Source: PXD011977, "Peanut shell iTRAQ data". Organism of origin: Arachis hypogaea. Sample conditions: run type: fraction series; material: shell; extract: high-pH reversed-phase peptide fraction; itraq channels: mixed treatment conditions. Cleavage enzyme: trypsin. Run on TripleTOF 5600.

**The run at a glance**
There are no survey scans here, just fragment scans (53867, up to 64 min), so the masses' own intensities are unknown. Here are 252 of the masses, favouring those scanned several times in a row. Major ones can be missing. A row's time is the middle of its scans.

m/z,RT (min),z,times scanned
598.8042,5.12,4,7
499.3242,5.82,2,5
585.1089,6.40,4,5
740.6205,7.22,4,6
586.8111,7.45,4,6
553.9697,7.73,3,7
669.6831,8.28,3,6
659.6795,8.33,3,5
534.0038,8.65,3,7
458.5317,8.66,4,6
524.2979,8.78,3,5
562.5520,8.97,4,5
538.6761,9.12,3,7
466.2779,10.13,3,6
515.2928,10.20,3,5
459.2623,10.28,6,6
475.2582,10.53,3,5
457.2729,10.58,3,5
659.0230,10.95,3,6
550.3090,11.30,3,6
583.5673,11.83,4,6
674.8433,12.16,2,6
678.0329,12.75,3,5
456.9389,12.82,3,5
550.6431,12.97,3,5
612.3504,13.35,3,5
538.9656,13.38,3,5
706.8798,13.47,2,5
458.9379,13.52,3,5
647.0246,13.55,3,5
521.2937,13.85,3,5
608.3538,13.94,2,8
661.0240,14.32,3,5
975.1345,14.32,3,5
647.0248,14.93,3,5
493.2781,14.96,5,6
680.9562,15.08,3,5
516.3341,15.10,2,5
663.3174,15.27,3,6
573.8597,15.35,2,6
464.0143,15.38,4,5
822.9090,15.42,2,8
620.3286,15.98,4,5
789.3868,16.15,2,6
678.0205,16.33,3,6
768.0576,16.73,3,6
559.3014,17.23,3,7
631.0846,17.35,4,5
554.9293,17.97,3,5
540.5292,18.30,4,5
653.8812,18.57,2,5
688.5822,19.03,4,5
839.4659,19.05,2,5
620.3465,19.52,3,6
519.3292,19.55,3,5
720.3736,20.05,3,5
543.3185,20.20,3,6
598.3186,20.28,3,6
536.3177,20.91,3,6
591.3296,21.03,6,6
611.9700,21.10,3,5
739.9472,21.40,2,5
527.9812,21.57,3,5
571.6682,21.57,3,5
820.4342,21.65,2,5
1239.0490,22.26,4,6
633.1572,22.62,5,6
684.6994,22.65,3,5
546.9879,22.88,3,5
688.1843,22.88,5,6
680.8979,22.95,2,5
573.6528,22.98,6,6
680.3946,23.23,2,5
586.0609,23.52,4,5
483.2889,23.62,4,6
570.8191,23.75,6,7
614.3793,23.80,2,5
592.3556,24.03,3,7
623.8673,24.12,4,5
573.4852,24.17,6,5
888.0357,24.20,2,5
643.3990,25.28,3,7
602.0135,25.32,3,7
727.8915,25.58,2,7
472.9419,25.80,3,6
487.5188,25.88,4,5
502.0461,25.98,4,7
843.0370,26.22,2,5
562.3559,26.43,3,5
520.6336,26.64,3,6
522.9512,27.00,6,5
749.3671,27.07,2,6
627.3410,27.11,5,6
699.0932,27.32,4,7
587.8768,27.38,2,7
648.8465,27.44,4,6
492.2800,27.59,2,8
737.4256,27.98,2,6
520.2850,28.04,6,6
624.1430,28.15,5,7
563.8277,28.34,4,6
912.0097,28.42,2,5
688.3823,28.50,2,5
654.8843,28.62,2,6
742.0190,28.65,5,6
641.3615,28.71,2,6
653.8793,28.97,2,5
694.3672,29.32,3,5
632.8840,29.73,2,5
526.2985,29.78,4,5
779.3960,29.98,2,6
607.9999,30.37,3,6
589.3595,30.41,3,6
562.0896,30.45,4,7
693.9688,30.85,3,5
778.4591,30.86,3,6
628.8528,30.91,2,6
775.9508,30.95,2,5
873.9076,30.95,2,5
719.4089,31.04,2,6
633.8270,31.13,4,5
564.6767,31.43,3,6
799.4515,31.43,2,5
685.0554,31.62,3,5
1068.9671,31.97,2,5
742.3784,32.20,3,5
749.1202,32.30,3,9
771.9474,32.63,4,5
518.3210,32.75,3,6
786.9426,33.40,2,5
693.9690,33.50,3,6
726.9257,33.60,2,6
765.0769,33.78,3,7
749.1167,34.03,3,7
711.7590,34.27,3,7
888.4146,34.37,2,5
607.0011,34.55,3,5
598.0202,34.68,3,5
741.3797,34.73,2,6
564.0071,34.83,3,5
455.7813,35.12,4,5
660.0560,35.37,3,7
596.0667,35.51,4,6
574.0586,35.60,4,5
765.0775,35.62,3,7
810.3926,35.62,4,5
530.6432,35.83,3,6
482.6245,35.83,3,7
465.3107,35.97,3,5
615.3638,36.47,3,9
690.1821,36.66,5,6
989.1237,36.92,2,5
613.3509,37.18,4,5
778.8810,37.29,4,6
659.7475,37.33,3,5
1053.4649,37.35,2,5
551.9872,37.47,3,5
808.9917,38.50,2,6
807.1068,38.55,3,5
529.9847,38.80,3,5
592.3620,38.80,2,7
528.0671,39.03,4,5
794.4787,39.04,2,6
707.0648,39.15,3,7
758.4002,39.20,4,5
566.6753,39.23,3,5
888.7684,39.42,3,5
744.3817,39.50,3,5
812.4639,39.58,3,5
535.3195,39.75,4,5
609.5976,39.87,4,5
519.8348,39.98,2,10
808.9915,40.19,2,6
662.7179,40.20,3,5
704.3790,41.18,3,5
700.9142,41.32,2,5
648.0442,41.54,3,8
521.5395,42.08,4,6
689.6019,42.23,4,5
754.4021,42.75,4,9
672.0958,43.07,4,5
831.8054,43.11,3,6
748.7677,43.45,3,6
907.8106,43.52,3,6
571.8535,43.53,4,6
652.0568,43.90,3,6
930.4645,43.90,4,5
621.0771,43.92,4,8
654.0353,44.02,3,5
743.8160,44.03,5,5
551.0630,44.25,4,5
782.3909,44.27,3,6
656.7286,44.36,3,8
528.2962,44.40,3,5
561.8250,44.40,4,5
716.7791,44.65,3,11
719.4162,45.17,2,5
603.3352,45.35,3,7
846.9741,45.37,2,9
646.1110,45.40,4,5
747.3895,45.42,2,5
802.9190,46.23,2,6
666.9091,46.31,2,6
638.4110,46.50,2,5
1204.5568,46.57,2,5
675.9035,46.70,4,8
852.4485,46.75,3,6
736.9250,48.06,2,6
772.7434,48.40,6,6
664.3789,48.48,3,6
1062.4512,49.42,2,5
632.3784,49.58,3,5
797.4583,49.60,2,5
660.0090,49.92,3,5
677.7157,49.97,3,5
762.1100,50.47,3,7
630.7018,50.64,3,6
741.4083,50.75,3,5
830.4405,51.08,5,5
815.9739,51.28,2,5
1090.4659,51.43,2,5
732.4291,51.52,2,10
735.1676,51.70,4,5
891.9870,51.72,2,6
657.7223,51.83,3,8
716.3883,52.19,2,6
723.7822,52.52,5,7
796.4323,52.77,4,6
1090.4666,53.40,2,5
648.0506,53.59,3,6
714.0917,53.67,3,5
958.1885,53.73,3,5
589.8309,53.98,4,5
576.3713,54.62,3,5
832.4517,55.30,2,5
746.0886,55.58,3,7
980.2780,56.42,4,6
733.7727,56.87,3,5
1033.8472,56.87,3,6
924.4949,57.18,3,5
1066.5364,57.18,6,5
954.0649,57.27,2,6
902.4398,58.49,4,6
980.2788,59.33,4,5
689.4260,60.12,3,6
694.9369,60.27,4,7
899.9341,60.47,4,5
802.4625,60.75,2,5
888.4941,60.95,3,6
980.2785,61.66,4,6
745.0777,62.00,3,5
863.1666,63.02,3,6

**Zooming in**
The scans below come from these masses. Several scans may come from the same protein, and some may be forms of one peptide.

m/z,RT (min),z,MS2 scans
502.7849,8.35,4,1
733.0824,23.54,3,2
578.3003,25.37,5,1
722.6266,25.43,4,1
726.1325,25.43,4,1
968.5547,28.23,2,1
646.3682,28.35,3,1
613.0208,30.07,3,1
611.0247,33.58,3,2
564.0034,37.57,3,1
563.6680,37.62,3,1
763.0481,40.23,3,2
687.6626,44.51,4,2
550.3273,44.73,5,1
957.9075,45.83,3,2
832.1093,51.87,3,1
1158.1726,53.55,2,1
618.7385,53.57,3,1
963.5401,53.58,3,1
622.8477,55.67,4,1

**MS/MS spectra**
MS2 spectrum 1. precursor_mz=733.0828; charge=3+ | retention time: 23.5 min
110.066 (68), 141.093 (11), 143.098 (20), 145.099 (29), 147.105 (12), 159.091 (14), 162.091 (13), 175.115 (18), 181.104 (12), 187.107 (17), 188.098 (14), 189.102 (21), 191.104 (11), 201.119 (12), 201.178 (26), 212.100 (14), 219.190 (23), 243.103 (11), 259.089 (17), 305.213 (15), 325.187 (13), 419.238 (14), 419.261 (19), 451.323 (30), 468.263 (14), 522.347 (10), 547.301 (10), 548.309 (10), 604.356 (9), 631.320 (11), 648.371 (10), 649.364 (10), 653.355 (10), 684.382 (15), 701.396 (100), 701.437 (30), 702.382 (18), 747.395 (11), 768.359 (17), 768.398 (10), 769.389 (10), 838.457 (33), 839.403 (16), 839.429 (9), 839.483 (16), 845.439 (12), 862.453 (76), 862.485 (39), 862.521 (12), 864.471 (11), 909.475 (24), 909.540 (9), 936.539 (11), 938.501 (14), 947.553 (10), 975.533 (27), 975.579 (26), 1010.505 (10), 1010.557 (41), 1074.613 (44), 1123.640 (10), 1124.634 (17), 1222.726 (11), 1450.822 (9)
What each peak is:
* 701.396 = y6
* 838.457 = y7
* 909.475 = y8
* 1010.557 = y9
* 1123.640 = y10
* 1450.822 = y13
* 419.261 = b1
* 648.371 = b3
* 862.453 = b5
* 975.533 = b6
* 1074.613 = b7
* 845.439 = b5-NH3
* 947.553 = a6
* 305.213 = whole tag
Proposed peptide: (itraq8)-NQTVDLVLTAHPTQSIR (99%)

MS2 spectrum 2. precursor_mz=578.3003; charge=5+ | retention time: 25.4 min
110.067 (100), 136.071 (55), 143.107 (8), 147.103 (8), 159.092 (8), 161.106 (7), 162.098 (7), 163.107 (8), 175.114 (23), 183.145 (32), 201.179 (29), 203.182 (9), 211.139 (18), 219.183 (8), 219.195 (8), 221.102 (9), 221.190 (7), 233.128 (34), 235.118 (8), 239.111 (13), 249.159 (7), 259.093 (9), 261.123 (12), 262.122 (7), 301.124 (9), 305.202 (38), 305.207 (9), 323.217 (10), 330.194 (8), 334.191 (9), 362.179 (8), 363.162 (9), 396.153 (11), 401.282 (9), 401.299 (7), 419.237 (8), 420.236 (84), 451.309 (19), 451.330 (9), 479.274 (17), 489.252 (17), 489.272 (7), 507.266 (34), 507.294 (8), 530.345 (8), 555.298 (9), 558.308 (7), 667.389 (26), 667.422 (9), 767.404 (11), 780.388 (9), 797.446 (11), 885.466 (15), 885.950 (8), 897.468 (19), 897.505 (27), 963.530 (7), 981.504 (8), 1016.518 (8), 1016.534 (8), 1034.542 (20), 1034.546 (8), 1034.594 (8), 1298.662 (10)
What each peak is:
* 401.282 = y3
* 667.389 = y5
* 897.468 = y7
* 1034.542 = y8
* 1298.662 = y10
* 780.388 = y12 2+
* 885.466 = y14 2+
* 420.236 = b1
* 507.266 = b2
* 981.504 = b6
* 1016.534 = y8-H2O
* 489.252 = b2-H2O
* 479.274 = a2
* 363.162 = int(FNT)
Proposed peptide: (itraq8)-DSPYLTHPIFNTYHTEHELLR (99%)

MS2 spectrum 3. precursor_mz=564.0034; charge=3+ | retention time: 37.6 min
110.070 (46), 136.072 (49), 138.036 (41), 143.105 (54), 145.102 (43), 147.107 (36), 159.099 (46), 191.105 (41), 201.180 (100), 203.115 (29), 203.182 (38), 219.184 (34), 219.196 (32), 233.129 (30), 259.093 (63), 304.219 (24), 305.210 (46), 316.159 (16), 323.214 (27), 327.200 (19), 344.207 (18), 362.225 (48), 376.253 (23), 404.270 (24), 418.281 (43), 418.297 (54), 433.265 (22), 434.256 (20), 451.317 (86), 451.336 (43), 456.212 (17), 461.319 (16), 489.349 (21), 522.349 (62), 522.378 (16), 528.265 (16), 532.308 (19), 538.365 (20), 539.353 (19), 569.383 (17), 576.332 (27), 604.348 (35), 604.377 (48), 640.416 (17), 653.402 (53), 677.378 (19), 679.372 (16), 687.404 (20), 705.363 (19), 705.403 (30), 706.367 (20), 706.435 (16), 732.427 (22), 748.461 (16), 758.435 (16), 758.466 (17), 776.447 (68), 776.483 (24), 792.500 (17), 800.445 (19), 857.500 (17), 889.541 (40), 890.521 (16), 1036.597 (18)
What each peak is:
* 451.317 = y1
* 522.349 = y2
* 653.402 = y3
* 327.200 = y3 2+
* 418.297 = b1
* 705.403 = b4
* 776.447 = b5
* 889.541 = b6
* 1036.597 = b7
* 687.404 = b4-H2O
* 758.435 = b5-H2O
* 305.210 = whole tag
Proposed peptide: (itraq8)-LADTALFMAK(itraq8) via the M+1 peak (99%)

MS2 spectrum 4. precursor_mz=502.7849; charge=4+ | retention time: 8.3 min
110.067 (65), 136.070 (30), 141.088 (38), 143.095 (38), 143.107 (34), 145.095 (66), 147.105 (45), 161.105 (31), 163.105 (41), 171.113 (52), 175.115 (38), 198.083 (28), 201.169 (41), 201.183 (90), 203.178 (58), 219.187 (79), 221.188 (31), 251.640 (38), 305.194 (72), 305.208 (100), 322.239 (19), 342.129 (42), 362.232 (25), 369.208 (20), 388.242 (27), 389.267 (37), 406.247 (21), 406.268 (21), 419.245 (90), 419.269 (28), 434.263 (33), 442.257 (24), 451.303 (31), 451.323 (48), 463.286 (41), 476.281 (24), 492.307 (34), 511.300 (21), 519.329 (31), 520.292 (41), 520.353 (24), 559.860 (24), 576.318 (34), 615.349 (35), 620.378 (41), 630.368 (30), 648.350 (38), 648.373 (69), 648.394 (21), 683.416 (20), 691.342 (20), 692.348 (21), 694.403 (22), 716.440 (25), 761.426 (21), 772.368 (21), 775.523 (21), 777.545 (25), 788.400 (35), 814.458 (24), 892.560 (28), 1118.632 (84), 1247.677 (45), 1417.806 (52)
What each peak is:
* 389.267 = y4 2+
* 892.560 = y5
* 511.300 = y6 2+
* 1118.632 = y7
* 1247.677 = y8
* 1417.806 = y10
* 648.373 = b4
* 615.349 = y8-H2O 2+
* 492.307 = a2
Proposed peptide: (itraq8)-NTAGIEPEDVAK(itraq8)R (98%)

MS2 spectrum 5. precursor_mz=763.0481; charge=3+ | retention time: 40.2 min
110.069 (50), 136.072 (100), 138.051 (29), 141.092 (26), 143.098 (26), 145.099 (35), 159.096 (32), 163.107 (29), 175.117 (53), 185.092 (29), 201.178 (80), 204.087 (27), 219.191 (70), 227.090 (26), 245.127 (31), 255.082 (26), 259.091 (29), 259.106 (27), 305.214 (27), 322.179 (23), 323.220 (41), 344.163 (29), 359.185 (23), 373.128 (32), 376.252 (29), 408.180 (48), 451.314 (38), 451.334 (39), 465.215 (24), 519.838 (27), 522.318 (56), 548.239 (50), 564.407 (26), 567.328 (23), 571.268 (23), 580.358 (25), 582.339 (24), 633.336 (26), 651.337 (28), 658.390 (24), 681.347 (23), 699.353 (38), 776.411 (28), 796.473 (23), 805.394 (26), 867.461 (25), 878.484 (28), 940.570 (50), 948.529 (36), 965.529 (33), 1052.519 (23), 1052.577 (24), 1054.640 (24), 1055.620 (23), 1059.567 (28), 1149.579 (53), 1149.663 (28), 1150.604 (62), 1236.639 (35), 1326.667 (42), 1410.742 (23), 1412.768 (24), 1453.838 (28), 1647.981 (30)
What each peak is:
* 175.117 = y1
* 651.337 = y5
* 878.484 = y7
* 1052.519 = y9
* 1149.579 = y10
* 1236.639 = y11
* 408.180 = b3
* 245.127 = y2-NH3
* 633.336 = y5-H2O
* 548.239 = b5-H2O
* 136.072 = imm(Y)
Proposed peptide: (ac)-TTYGTIPTSSSPSSNLEFLSR (90%)

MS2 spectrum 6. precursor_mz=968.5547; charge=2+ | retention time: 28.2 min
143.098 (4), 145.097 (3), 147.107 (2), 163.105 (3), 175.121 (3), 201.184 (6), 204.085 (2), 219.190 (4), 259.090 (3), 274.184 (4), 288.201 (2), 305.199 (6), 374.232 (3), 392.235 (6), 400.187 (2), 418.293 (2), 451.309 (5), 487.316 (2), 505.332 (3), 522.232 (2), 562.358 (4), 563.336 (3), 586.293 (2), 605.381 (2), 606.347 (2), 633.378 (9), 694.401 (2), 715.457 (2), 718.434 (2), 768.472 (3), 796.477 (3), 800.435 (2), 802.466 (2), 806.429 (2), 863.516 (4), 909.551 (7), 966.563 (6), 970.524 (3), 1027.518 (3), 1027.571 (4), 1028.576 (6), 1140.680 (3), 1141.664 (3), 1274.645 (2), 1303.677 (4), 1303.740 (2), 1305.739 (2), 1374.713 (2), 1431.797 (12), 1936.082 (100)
What each peak is:
* 175.121 = y1
* 274.184 = y2
* 970.524 = y10
* 1027.571 = y11
* 1303.677 = y13
* 1374.713 = y14
* 505.332 = b2
* 562.358 = b3
* 633.378 = b4
* 909.551 = b6
* 966.563 = b7
* 487.316 = b2-H2O
* 1936.082 = precursor
Proposed peptide: (itraq8)-SIGAYIGPAGGSVVEVR (90%)

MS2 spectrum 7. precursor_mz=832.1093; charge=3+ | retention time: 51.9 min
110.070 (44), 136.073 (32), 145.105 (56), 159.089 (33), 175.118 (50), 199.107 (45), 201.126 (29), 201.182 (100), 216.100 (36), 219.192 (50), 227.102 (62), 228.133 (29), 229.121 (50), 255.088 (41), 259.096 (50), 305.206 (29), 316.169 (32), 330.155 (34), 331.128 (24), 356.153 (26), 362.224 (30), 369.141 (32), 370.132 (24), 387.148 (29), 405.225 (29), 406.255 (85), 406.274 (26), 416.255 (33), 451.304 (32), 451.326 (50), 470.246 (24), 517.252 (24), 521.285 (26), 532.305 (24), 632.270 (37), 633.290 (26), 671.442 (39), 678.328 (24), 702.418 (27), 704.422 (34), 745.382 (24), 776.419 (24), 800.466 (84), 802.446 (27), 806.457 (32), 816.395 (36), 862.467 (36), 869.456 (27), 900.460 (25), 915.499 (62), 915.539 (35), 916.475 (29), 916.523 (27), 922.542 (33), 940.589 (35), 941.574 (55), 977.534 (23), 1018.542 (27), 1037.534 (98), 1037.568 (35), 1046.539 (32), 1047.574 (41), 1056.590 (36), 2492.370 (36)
What each peak is:
* 175.118 = y1
* 416.255 = y4
* 800.466 = y8
* 915.499 = y9
* 1046.539 = y10
* 406.255 = b1
* 1037.534 = b8
* 776.419 = b5-H2O
Proposed peptide: (itraq8)-TPGFSGADLANLMN(deam)EAAILAGR (85%)

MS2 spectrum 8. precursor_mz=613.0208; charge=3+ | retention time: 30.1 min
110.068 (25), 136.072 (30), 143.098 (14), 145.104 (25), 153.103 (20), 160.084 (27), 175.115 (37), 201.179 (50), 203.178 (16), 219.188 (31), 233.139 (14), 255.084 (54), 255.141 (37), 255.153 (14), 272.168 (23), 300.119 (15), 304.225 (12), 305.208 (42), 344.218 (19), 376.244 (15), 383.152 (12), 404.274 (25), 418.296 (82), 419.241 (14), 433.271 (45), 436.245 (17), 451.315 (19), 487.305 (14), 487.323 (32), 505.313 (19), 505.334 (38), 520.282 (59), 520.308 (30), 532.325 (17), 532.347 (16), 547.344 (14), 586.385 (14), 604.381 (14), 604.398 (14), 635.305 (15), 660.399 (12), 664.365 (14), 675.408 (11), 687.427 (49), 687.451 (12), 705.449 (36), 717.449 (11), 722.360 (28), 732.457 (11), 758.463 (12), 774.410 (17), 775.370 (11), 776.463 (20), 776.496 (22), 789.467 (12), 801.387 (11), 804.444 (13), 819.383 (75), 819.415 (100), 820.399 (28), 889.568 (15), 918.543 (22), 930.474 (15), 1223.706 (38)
What each peak is:
* 272.168 = y2
* 419.241 = y3
* 520.282 = y4
* 635.305 = y5
* 722.360 = y6
* 819.415 = y7
* 418.296 = b1
* 505.334 = b2
* 604.398 = b3
* 705.449 = b4
* 776.496 = b5
* 889.568 = b6
* 255.141 = y2-NH3
* 801.387 = y7-H2O
* 487.323 = b2-H2O
* 586.385 = b3-H2O
* 687.427 = b4-H2O
* 758.463 = b5-H2O
* 300.119 = int(PSD)
Proposed peptide: (itraq8)-ISVTALQPSDTFPR via the M+1 peak (98%)

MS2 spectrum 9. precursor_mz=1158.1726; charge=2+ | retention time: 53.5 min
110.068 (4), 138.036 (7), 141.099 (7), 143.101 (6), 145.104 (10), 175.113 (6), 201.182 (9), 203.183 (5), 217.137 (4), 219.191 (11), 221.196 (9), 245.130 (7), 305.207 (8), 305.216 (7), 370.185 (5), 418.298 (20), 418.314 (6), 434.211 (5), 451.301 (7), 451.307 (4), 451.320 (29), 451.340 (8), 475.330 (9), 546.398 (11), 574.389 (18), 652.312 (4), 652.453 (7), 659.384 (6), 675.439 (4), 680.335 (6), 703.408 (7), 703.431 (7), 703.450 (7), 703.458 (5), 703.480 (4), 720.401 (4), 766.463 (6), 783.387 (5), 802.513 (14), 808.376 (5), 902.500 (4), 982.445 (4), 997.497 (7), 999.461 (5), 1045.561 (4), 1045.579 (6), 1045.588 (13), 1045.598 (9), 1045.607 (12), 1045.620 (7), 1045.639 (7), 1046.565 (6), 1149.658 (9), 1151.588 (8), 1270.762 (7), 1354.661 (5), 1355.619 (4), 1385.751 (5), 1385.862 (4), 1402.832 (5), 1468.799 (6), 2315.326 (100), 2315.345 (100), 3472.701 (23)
What each peak is:
* 451.320 = y1
* 766.463 = y4
* 1385.751 = y9
* 418.298 = b1
* 574.389 = b3
* 703.431 = b4
* 1045.579 = b7
* 546.398 = a3
* 675.439 = a4
* 1149.658 = precursor-NH3 2+
* 2315.326 = precursor
* 305.216 = whole tag
Proposed peptide: (itraq8)-LGVEVQDLPFFDTVK(itraq8) (99%)

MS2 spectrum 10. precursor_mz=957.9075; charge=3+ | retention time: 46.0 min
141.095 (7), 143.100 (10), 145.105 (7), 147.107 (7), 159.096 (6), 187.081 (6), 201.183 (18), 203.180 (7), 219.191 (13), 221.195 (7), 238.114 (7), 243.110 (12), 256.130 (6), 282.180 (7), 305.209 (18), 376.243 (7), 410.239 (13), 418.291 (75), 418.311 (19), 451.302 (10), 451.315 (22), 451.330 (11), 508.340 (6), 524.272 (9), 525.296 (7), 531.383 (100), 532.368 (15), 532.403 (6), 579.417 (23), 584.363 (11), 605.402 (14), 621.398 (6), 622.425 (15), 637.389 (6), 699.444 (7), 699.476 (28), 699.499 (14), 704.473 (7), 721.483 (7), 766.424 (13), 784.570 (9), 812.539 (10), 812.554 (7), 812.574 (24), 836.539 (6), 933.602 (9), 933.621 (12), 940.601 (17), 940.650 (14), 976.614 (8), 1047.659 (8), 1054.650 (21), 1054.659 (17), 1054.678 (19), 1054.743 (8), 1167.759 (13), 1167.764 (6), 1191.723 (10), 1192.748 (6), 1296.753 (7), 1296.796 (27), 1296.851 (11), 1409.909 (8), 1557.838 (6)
What each peak is: no assignments
Proposed peptide: unassigned

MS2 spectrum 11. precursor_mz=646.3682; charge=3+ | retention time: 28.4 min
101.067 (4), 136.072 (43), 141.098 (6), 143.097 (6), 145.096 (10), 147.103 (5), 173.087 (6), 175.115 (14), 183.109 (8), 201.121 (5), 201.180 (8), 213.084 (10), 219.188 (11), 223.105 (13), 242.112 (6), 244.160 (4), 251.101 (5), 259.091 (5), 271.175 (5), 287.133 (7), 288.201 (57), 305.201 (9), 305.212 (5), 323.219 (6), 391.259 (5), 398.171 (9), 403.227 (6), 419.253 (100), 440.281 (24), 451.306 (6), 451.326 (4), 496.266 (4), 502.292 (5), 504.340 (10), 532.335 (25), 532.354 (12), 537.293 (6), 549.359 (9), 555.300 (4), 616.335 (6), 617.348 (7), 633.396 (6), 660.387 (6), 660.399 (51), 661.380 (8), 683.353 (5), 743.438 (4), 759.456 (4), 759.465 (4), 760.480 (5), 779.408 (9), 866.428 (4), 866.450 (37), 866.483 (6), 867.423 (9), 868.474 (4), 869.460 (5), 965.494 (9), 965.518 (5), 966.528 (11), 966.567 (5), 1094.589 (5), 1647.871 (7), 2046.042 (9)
What each peak is:
* 175.115 = y1
* 403.227 = y3
* 502.292 = y4
* 633.396 = b4
* 966.567 = b7
* 136.072 = imm(Y)
* 305.212 = whole tag
Proposed peptide: (itraq8)-SIGAYIGPAGGSVVEVR via the M+1 peak (45%)

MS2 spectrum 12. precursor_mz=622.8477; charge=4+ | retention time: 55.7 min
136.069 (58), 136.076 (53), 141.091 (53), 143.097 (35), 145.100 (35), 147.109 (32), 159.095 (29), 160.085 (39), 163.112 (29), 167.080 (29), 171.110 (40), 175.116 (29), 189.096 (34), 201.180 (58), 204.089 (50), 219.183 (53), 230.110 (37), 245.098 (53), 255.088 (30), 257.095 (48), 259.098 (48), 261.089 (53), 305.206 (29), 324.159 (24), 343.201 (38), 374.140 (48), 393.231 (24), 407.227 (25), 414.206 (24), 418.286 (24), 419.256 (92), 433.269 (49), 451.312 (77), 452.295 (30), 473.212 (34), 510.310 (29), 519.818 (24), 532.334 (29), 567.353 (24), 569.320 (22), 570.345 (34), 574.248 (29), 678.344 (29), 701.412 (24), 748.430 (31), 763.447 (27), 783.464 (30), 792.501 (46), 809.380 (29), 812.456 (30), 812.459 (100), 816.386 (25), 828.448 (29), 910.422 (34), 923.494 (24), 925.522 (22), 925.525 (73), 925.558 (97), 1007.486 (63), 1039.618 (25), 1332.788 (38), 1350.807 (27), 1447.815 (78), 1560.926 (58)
What each peak is:
* 175.116 = y1
* 678.344 = y5
* 809.380 = y6
* 910.422 = y7
* 1007.486 = y8
* 433.269 = b1
* 812.456 = b4
* 925.525 = b5
* 519.818 = b6 2+
* 567.353 = b7-H2O 2+
Proposed peptide: (itraq8)-QHLELLLESIPTMFQNNR via the M+1 peak (90%)

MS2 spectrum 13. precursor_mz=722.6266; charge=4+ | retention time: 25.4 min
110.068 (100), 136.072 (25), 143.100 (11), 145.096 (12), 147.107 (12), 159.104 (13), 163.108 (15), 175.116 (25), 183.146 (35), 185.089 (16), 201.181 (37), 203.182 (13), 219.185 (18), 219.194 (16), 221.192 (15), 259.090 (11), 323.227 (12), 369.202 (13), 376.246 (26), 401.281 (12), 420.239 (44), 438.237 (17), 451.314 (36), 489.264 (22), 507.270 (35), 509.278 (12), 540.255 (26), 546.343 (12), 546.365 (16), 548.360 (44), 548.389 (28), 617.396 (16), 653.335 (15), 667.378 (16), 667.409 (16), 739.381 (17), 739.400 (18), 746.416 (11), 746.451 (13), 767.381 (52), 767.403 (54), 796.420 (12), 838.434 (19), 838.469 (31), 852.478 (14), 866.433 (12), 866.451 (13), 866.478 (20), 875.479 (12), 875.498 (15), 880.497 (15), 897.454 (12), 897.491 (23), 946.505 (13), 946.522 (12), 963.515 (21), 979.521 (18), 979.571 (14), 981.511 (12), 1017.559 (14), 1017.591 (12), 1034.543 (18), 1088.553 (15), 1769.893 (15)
Same neutral mass as scan 2, in a different charge state and at about the same time. Recurring here: that scan's b1, b2, b6, y3, y5 and y8.
What each peak is:
* 175.116 = y1
* 401.281 = y3
* 667.378 = y5
* 796.420 = y6
* 897.491 = y7
* 1034.543 = y8
* 1769.893 = y14
* 420.239 = b1
* 507.270 = b2
* 767.381 = b4
* 981.511 = b6
* 489.264 = b2-H2O
* 963.515 = b6-H2O
* 739.381 = a4
* 110.068 = imm(H)
* 136.072 = imm(Y)
Proposed peptide: (itraq8)-DSPYLTHPIFNTYHTEHELLR (99%)

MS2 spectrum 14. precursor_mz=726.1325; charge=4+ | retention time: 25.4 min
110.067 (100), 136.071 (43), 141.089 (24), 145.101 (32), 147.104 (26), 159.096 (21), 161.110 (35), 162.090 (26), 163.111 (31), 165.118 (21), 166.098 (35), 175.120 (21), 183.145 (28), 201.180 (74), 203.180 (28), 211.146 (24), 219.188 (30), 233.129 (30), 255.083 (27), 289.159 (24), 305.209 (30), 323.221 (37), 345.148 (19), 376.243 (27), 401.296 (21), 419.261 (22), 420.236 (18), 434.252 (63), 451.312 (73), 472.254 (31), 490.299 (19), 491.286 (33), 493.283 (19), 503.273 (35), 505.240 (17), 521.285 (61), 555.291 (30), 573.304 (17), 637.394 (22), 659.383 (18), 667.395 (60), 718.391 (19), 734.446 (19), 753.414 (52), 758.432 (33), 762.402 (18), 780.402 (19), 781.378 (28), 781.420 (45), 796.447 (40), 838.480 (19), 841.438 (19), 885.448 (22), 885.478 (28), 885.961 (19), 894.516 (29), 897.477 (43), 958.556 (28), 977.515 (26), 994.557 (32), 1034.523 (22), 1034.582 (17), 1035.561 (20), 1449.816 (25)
What each peak is:
* 175.120 = y1
* 667.395 = y5
* 796.447 = y6
* 897.477 = y7
* 1034.523 = y8
* 885.448 = y14 2+
* 434.252 = b1
* 521.285 = b2
* 503.273 = b2-H2O
* 977.515 = b6-H2O
* 493.283 = a2
* 472.254 = int(PIFN)
* 573.304 = int(PIFNT)
* 305.209 = whole tag
Proposed peptide: (itraq8)-ESPYLTHPIFNTYHTEHELLR (90%)

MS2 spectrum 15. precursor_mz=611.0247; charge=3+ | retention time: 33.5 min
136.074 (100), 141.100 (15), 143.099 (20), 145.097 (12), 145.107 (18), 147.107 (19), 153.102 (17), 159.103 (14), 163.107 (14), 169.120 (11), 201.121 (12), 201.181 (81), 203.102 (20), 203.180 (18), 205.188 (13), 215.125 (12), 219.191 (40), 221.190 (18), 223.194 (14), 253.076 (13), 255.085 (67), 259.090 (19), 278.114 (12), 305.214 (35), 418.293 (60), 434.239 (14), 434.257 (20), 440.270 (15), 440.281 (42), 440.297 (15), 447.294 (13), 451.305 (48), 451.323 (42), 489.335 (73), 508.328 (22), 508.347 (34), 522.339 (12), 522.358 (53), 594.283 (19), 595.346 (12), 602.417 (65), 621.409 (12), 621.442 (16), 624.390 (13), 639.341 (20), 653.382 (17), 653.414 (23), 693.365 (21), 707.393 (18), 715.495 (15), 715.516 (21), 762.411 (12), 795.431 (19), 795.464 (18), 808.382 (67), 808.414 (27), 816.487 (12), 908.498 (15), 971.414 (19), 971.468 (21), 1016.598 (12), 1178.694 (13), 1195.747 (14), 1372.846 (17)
What each peak is:
* 451.323 = y1
* 522.358 = y2
* 707.393 = y10 2+
* 418.293 = b1
* 489.335 = b2
* 602.417 = b3
* 715.495 = b4
* 1178.694 = b8
* 136.074 = imm(Y)
* 305.214 = whole tag
Proposed peptide: (itraq8)-IAILNAN(deam)YMAK(itraq8) (55%); else (itraq8)-IAILN(deam)ANYMAK(itraq8) (40%)

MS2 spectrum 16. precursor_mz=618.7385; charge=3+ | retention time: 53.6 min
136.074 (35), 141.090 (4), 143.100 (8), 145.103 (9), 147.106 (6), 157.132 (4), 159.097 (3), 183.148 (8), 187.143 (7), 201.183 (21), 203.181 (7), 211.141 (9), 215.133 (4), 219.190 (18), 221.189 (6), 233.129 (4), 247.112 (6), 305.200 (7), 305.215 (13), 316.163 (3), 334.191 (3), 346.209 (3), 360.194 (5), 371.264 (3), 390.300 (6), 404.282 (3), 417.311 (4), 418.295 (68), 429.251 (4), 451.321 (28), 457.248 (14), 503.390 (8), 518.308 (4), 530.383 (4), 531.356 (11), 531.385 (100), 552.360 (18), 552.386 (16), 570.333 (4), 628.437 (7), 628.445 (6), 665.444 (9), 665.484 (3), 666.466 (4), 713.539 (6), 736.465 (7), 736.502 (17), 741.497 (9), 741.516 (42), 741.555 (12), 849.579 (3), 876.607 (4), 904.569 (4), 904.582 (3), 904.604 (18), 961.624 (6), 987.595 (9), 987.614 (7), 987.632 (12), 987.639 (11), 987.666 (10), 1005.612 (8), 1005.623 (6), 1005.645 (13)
What each peak is:
* 451.321 = y1
* 552.360 = y2
* 665.444 = y3
* 736.502 = y4
* 849.579 = y5
* 418.295 = b1
* 531.385 = b2
* 628.437 = b3
* 741.516 = b4
* 904.582 = b5
* 1005.623 = b6
* 987.614 = b6-H2O
* 390.300 = a1
* 503.390 = a2
* 136.074 = imm(Y)
* 305.215 = whole tag
Proposed peptide: (itraq8)-LLPLYTLALTK(itraq8) (99%)

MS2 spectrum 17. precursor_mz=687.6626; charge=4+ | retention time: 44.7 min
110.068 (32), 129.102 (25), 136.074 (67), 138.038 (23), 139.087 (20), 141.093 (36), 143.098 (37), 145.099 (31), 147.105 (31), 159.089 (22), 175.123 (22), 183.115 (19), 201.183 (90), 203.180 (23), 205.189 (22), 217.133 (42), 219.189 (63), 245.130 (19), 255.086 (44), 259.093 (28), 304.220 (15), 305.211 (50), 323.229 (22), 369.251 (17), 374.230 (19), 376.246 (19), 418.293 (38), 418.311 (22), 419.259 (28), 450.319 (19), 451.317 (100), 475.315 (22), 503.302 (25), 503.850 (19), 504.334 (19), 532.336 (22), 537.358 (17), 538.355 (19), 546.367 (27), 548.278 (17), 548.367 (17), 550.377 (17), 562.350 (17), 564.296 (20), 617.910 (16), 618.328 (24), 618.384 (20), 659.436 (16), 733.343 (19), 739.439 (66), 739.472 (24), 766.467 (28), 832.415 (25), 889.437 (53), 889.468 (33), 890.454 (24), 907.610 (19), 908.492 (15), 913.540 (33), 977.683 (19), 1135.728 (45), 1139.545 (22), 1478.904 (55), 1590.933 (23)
Relative to scan 9, the neutral mass is about 432.29 Da heavier. Shared peaks include scan 9's y1 and y4. Moved by the same mass: scan 9's b4 to 1135.728 (b5 here).
What each peak is:
* 451.317 = y1
* 550.377 = y2
* 766.467 = y4
* 913.540 = y5
* 907.610 = b3
* 503.850 = b4 2+
* 1135.728 = b5
* 617.910 = b6 2+
* 739.439 = b8 2+
* 305.211 = whole tag
Proposed peptide: (itraq8)-K(itraq8)LGVEVQDLPFFDTVK(itraq8) (98%)

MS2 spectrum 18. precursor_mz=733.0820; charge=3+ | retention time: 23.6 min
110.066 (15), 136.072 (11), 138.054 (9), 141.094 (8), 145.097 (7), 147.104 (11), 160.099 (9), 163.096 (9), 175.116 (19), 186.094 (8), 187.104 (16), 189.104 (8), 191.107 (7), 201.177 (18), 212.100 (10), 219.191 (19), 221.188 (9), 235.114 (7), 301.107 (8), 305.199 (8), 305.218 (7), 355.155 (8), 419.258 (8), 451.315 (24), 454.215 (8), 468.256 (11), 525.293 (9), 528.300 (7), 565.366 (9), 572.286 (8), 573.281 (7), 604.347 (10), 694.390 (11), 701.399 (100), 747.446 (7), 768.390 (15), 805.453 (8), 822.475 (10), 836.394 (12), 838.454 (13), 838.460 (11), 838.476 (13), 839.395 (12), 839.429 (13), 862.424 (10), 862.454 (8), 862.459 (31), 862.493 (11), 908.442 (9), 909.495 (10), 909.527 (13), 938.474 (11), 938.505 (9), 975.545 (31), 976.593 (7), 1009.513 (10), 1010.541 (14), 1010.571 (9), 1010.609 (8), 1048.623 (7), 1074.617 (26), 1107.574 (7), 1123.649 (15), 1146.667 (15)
The same precursor as scan 1 and at about the same time. Shared peaks include that scan's b1, b5, b6, b7, y6, y7, y8 and y9.
What each peak is:
* 175.116 = y1
* 604.347 = y5
* 701.399 = y6
* 838.454 = y7
* 909.495 = y8
* 1010.541 = y9
* 419.258 = b1
* 862.459 = b5
* 975.545 = b6
* 1074.617 = b7
Proposed peptide: (itraq8)-NQTVDLVLTAHPTQSIR (99%)

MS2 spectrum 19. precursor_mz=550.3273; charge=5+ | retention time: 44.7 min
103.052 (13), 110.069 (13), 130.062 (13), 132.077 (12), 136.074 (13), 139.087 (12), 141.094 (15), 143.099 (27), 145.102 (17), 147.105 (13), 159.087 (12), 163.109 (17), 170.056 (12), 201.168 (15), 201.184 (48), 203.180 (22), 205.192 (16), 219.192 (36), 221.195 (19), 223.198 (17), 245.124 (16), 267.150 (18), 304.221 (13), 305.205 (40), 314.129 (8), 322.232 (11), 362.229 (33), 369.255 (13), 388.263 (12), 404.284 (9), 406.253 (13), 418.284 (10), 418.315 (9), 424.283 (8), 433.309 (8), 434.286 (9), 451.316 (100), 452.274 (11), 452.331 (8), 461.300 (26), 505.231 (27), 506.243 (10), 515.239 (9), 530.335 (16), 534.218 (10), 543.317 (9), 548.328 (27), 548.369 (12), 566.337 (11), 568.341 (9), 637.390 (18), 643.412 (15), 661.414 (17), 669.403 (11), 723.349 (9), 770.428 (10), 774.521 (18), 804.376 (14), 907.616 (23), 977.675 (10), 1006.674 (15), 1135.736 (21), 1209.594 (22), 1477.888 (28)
The same neutral mass as scan 17, at another charge and at about the same time. Recurring here: that scan's b3, b5 and y1.
What each peak is:
* 451.316 = y1
* 369.255 = b1 2+
* 907.616 = b3
* 1006.674 = b4
* 1135.736 = b5
* 1477.888 = b8
* 433.309 = y1-H2O
* 434.286 = y1-NH3
Proposed peptide: (itraq8)-K(itraq8)LGVEVQDLPFFDTVK(itraq8) (90%)

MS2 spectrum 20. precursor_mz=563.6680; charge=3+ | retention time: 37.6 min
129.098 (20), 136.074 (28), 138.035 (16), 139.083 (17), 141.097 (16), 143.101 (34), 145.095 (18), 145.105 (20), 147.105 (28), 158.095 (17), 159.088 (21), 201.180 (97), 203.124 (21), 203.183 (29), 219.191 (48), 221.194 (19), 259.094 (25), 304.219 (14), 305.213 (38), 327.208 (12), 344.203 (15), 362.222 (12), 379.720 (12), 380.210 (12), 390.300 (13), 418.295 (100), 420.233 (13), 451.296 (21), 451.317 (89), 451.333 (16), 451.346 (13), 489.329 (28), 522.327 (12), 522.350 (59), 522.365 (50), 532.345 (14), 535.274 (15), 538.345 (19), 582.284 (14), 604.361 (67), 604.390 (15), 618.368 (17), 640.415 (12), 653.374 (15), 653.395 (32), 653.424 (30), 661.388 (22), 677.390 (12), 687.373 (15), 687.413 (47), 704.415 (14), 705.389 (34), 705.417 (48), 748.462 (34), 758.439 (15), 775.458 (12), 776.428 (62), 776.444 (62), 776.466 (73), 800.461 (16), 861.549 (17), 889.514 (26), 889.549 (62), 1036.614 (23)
What each peak is:
* 451.317 = y1
* 522.350 = y2
* 653.395 = y3
* 327.208 = y3 2+
* 800.461 = y4
* 418.295 = b1
* 489.329 = b2
* 604.361 = b3
* 705.417 = b4
* 776.444 = b5
* 889.514 = b6
* 1036.614 = b7
* 758.439 = b5-H2O
* 390.300 = a1
* 305.213 = whole tag
Proposed peptide: (itraq8)-LADTALFMAK(itraq8) (99%)

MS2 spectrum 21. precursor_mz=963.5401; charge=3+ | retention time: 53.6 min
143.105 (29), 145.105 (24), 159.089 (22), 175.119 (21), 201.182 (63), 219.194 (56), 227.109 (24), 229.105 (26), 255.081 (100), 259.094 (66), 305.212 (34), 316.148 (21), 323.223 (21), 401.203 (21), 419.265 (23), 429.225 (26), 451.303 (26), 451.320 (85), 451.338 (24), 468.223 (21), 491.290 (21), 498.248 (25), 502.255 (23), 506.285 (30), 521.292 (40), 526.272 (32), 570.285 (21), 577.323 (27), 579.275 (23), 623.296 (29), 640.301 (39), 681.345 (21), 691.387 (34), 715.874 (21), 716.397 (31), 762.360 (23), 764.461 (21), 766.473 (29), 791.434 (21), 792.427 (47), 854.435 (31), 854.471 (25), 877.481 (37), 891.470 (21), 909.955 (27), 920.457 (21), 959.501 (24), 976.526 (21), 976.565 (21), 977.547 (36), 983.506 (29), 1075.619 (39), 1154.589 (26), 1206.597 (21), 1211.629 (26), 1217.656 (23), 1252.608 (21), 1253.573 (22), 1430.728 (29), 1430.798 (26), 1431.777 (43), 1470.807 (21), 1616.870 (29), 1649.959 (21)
What each peak is: no assignments
Proposed peptide: unassigned

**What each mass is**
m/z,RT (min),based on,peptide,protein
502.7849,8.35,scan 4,(itraq8)-NTAGIEPEDVAK(itraq8)R,Glycine cleavage system P protein (A0A444YVR3)
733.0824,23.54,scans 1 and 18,(itraq8)-NQTVDLVLTAHPTQSIR,phosphoenolpyruvate carboxylase (A0A445CI83)
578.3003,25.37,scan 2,(itraq8)-DSPYLTHPIFNTYHTEHELLR,Glycine cleavage system P protein (A0A444YVR3)
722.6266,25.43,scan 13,(itraq8)-DSPYLTHPIFNTYHTEHELLR,Glycine cleavage system P protein (A0A444YVR3)
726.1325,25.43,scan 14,(itraq8)-ESPYLTHPIFNTYHTEHELLR,a variant or close relative of Glycine cleavage system P protein (A0A444YVR3)
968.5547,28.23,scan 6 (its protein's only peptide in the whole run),(itraq8)-SIGAYIGPAGGSVVEVR,L-cysteine desulfhydrase (A0A6B9VA39) (rests on one peptide)
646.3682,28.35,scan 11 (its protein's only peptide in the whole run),(itraq8)-SIGAYIGPAGGSVVEVR via the M+1 peak (only a guess),"L-cysteine desulfhydrase (A0A6B9VA39), if the peptide is right (rests on one peptide)"
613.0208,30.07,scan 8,(itraq8)-ISVTALQPSDTFPR via the M+1 peak,Glycine cleavage system P protein (A0A444YVR3)
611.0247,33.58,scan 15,(itraq8)-IAILNAN(deam)YMAK(itraq8) (site uncertain),Glycine cleavage system P protein (A0A444YVR3)
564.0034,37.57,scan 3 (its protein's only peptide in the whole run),(itraq8)-LADTALFMAK(itraq8) via the M+1 peak,Uncharacterized protein (A0A444XGR4) (rests on one peptide)
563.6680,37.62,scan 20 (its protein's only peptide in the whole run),(itraq8)-LADTALFMAK(itraq8),Uncharacterized protein (A0A444XGR4) (rests on one peptide)
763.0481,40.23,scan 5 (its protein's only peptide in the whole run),(ac)-TTYGTIPTSSSPSSNLEFLSR,PRA1 family protein (A0A444Y919) (rests on one peptide)
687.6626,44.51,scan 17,(itraq8)-K(itraq8)LGVEVQDLPFFDTVK(itraq8),Glycine cleavage system P protein (A0A444YVR3)
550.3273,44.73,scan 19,(itraq8)-K(itraq8)LGVEVQDLPFFDTVK(itraq8),Glycine cleavage system P protein (A0A444YVR3)
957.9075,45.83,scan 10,unknown,-
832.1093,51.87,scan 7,(itraq8)-TPGFSGADLANLMN(deam)EAAILAGR,AAA+ ATPase domain-containing protein (A0A444ZH09)
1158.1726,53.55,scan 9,(itraq8)-LGVEVQDLPFFDTVK(itraq8),Glycine cleavage system P protein (A0A444YVR3)
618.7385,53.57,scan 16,(itraq8)-LLPLYTLALTK(itraq8),Protein transport protein Sec24-like (A0A444XVN1)
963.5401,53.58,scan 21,unknown,-
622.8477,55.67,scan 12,(itraq8)-QHLELLLESIPTMFQNNR via the M+1 peak,Protein transport protein Sec24-like (A0A444XVN1)

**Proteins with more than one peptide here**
- Scans 2, 4, 8, 9, 13, 14, 15, 17 and 19: 7 peptides of Glycine cleavage system P protein (Ahy_B06g085827, A0A444YVR3) or of its close relatives.
- Scans 12 and 16: 2 peptides of Protein transport protein Sec24-like (Ahy_B09g099750, A0A444XVN1). These scans cover residues 614-631 and 922-932 of its 1109 residues.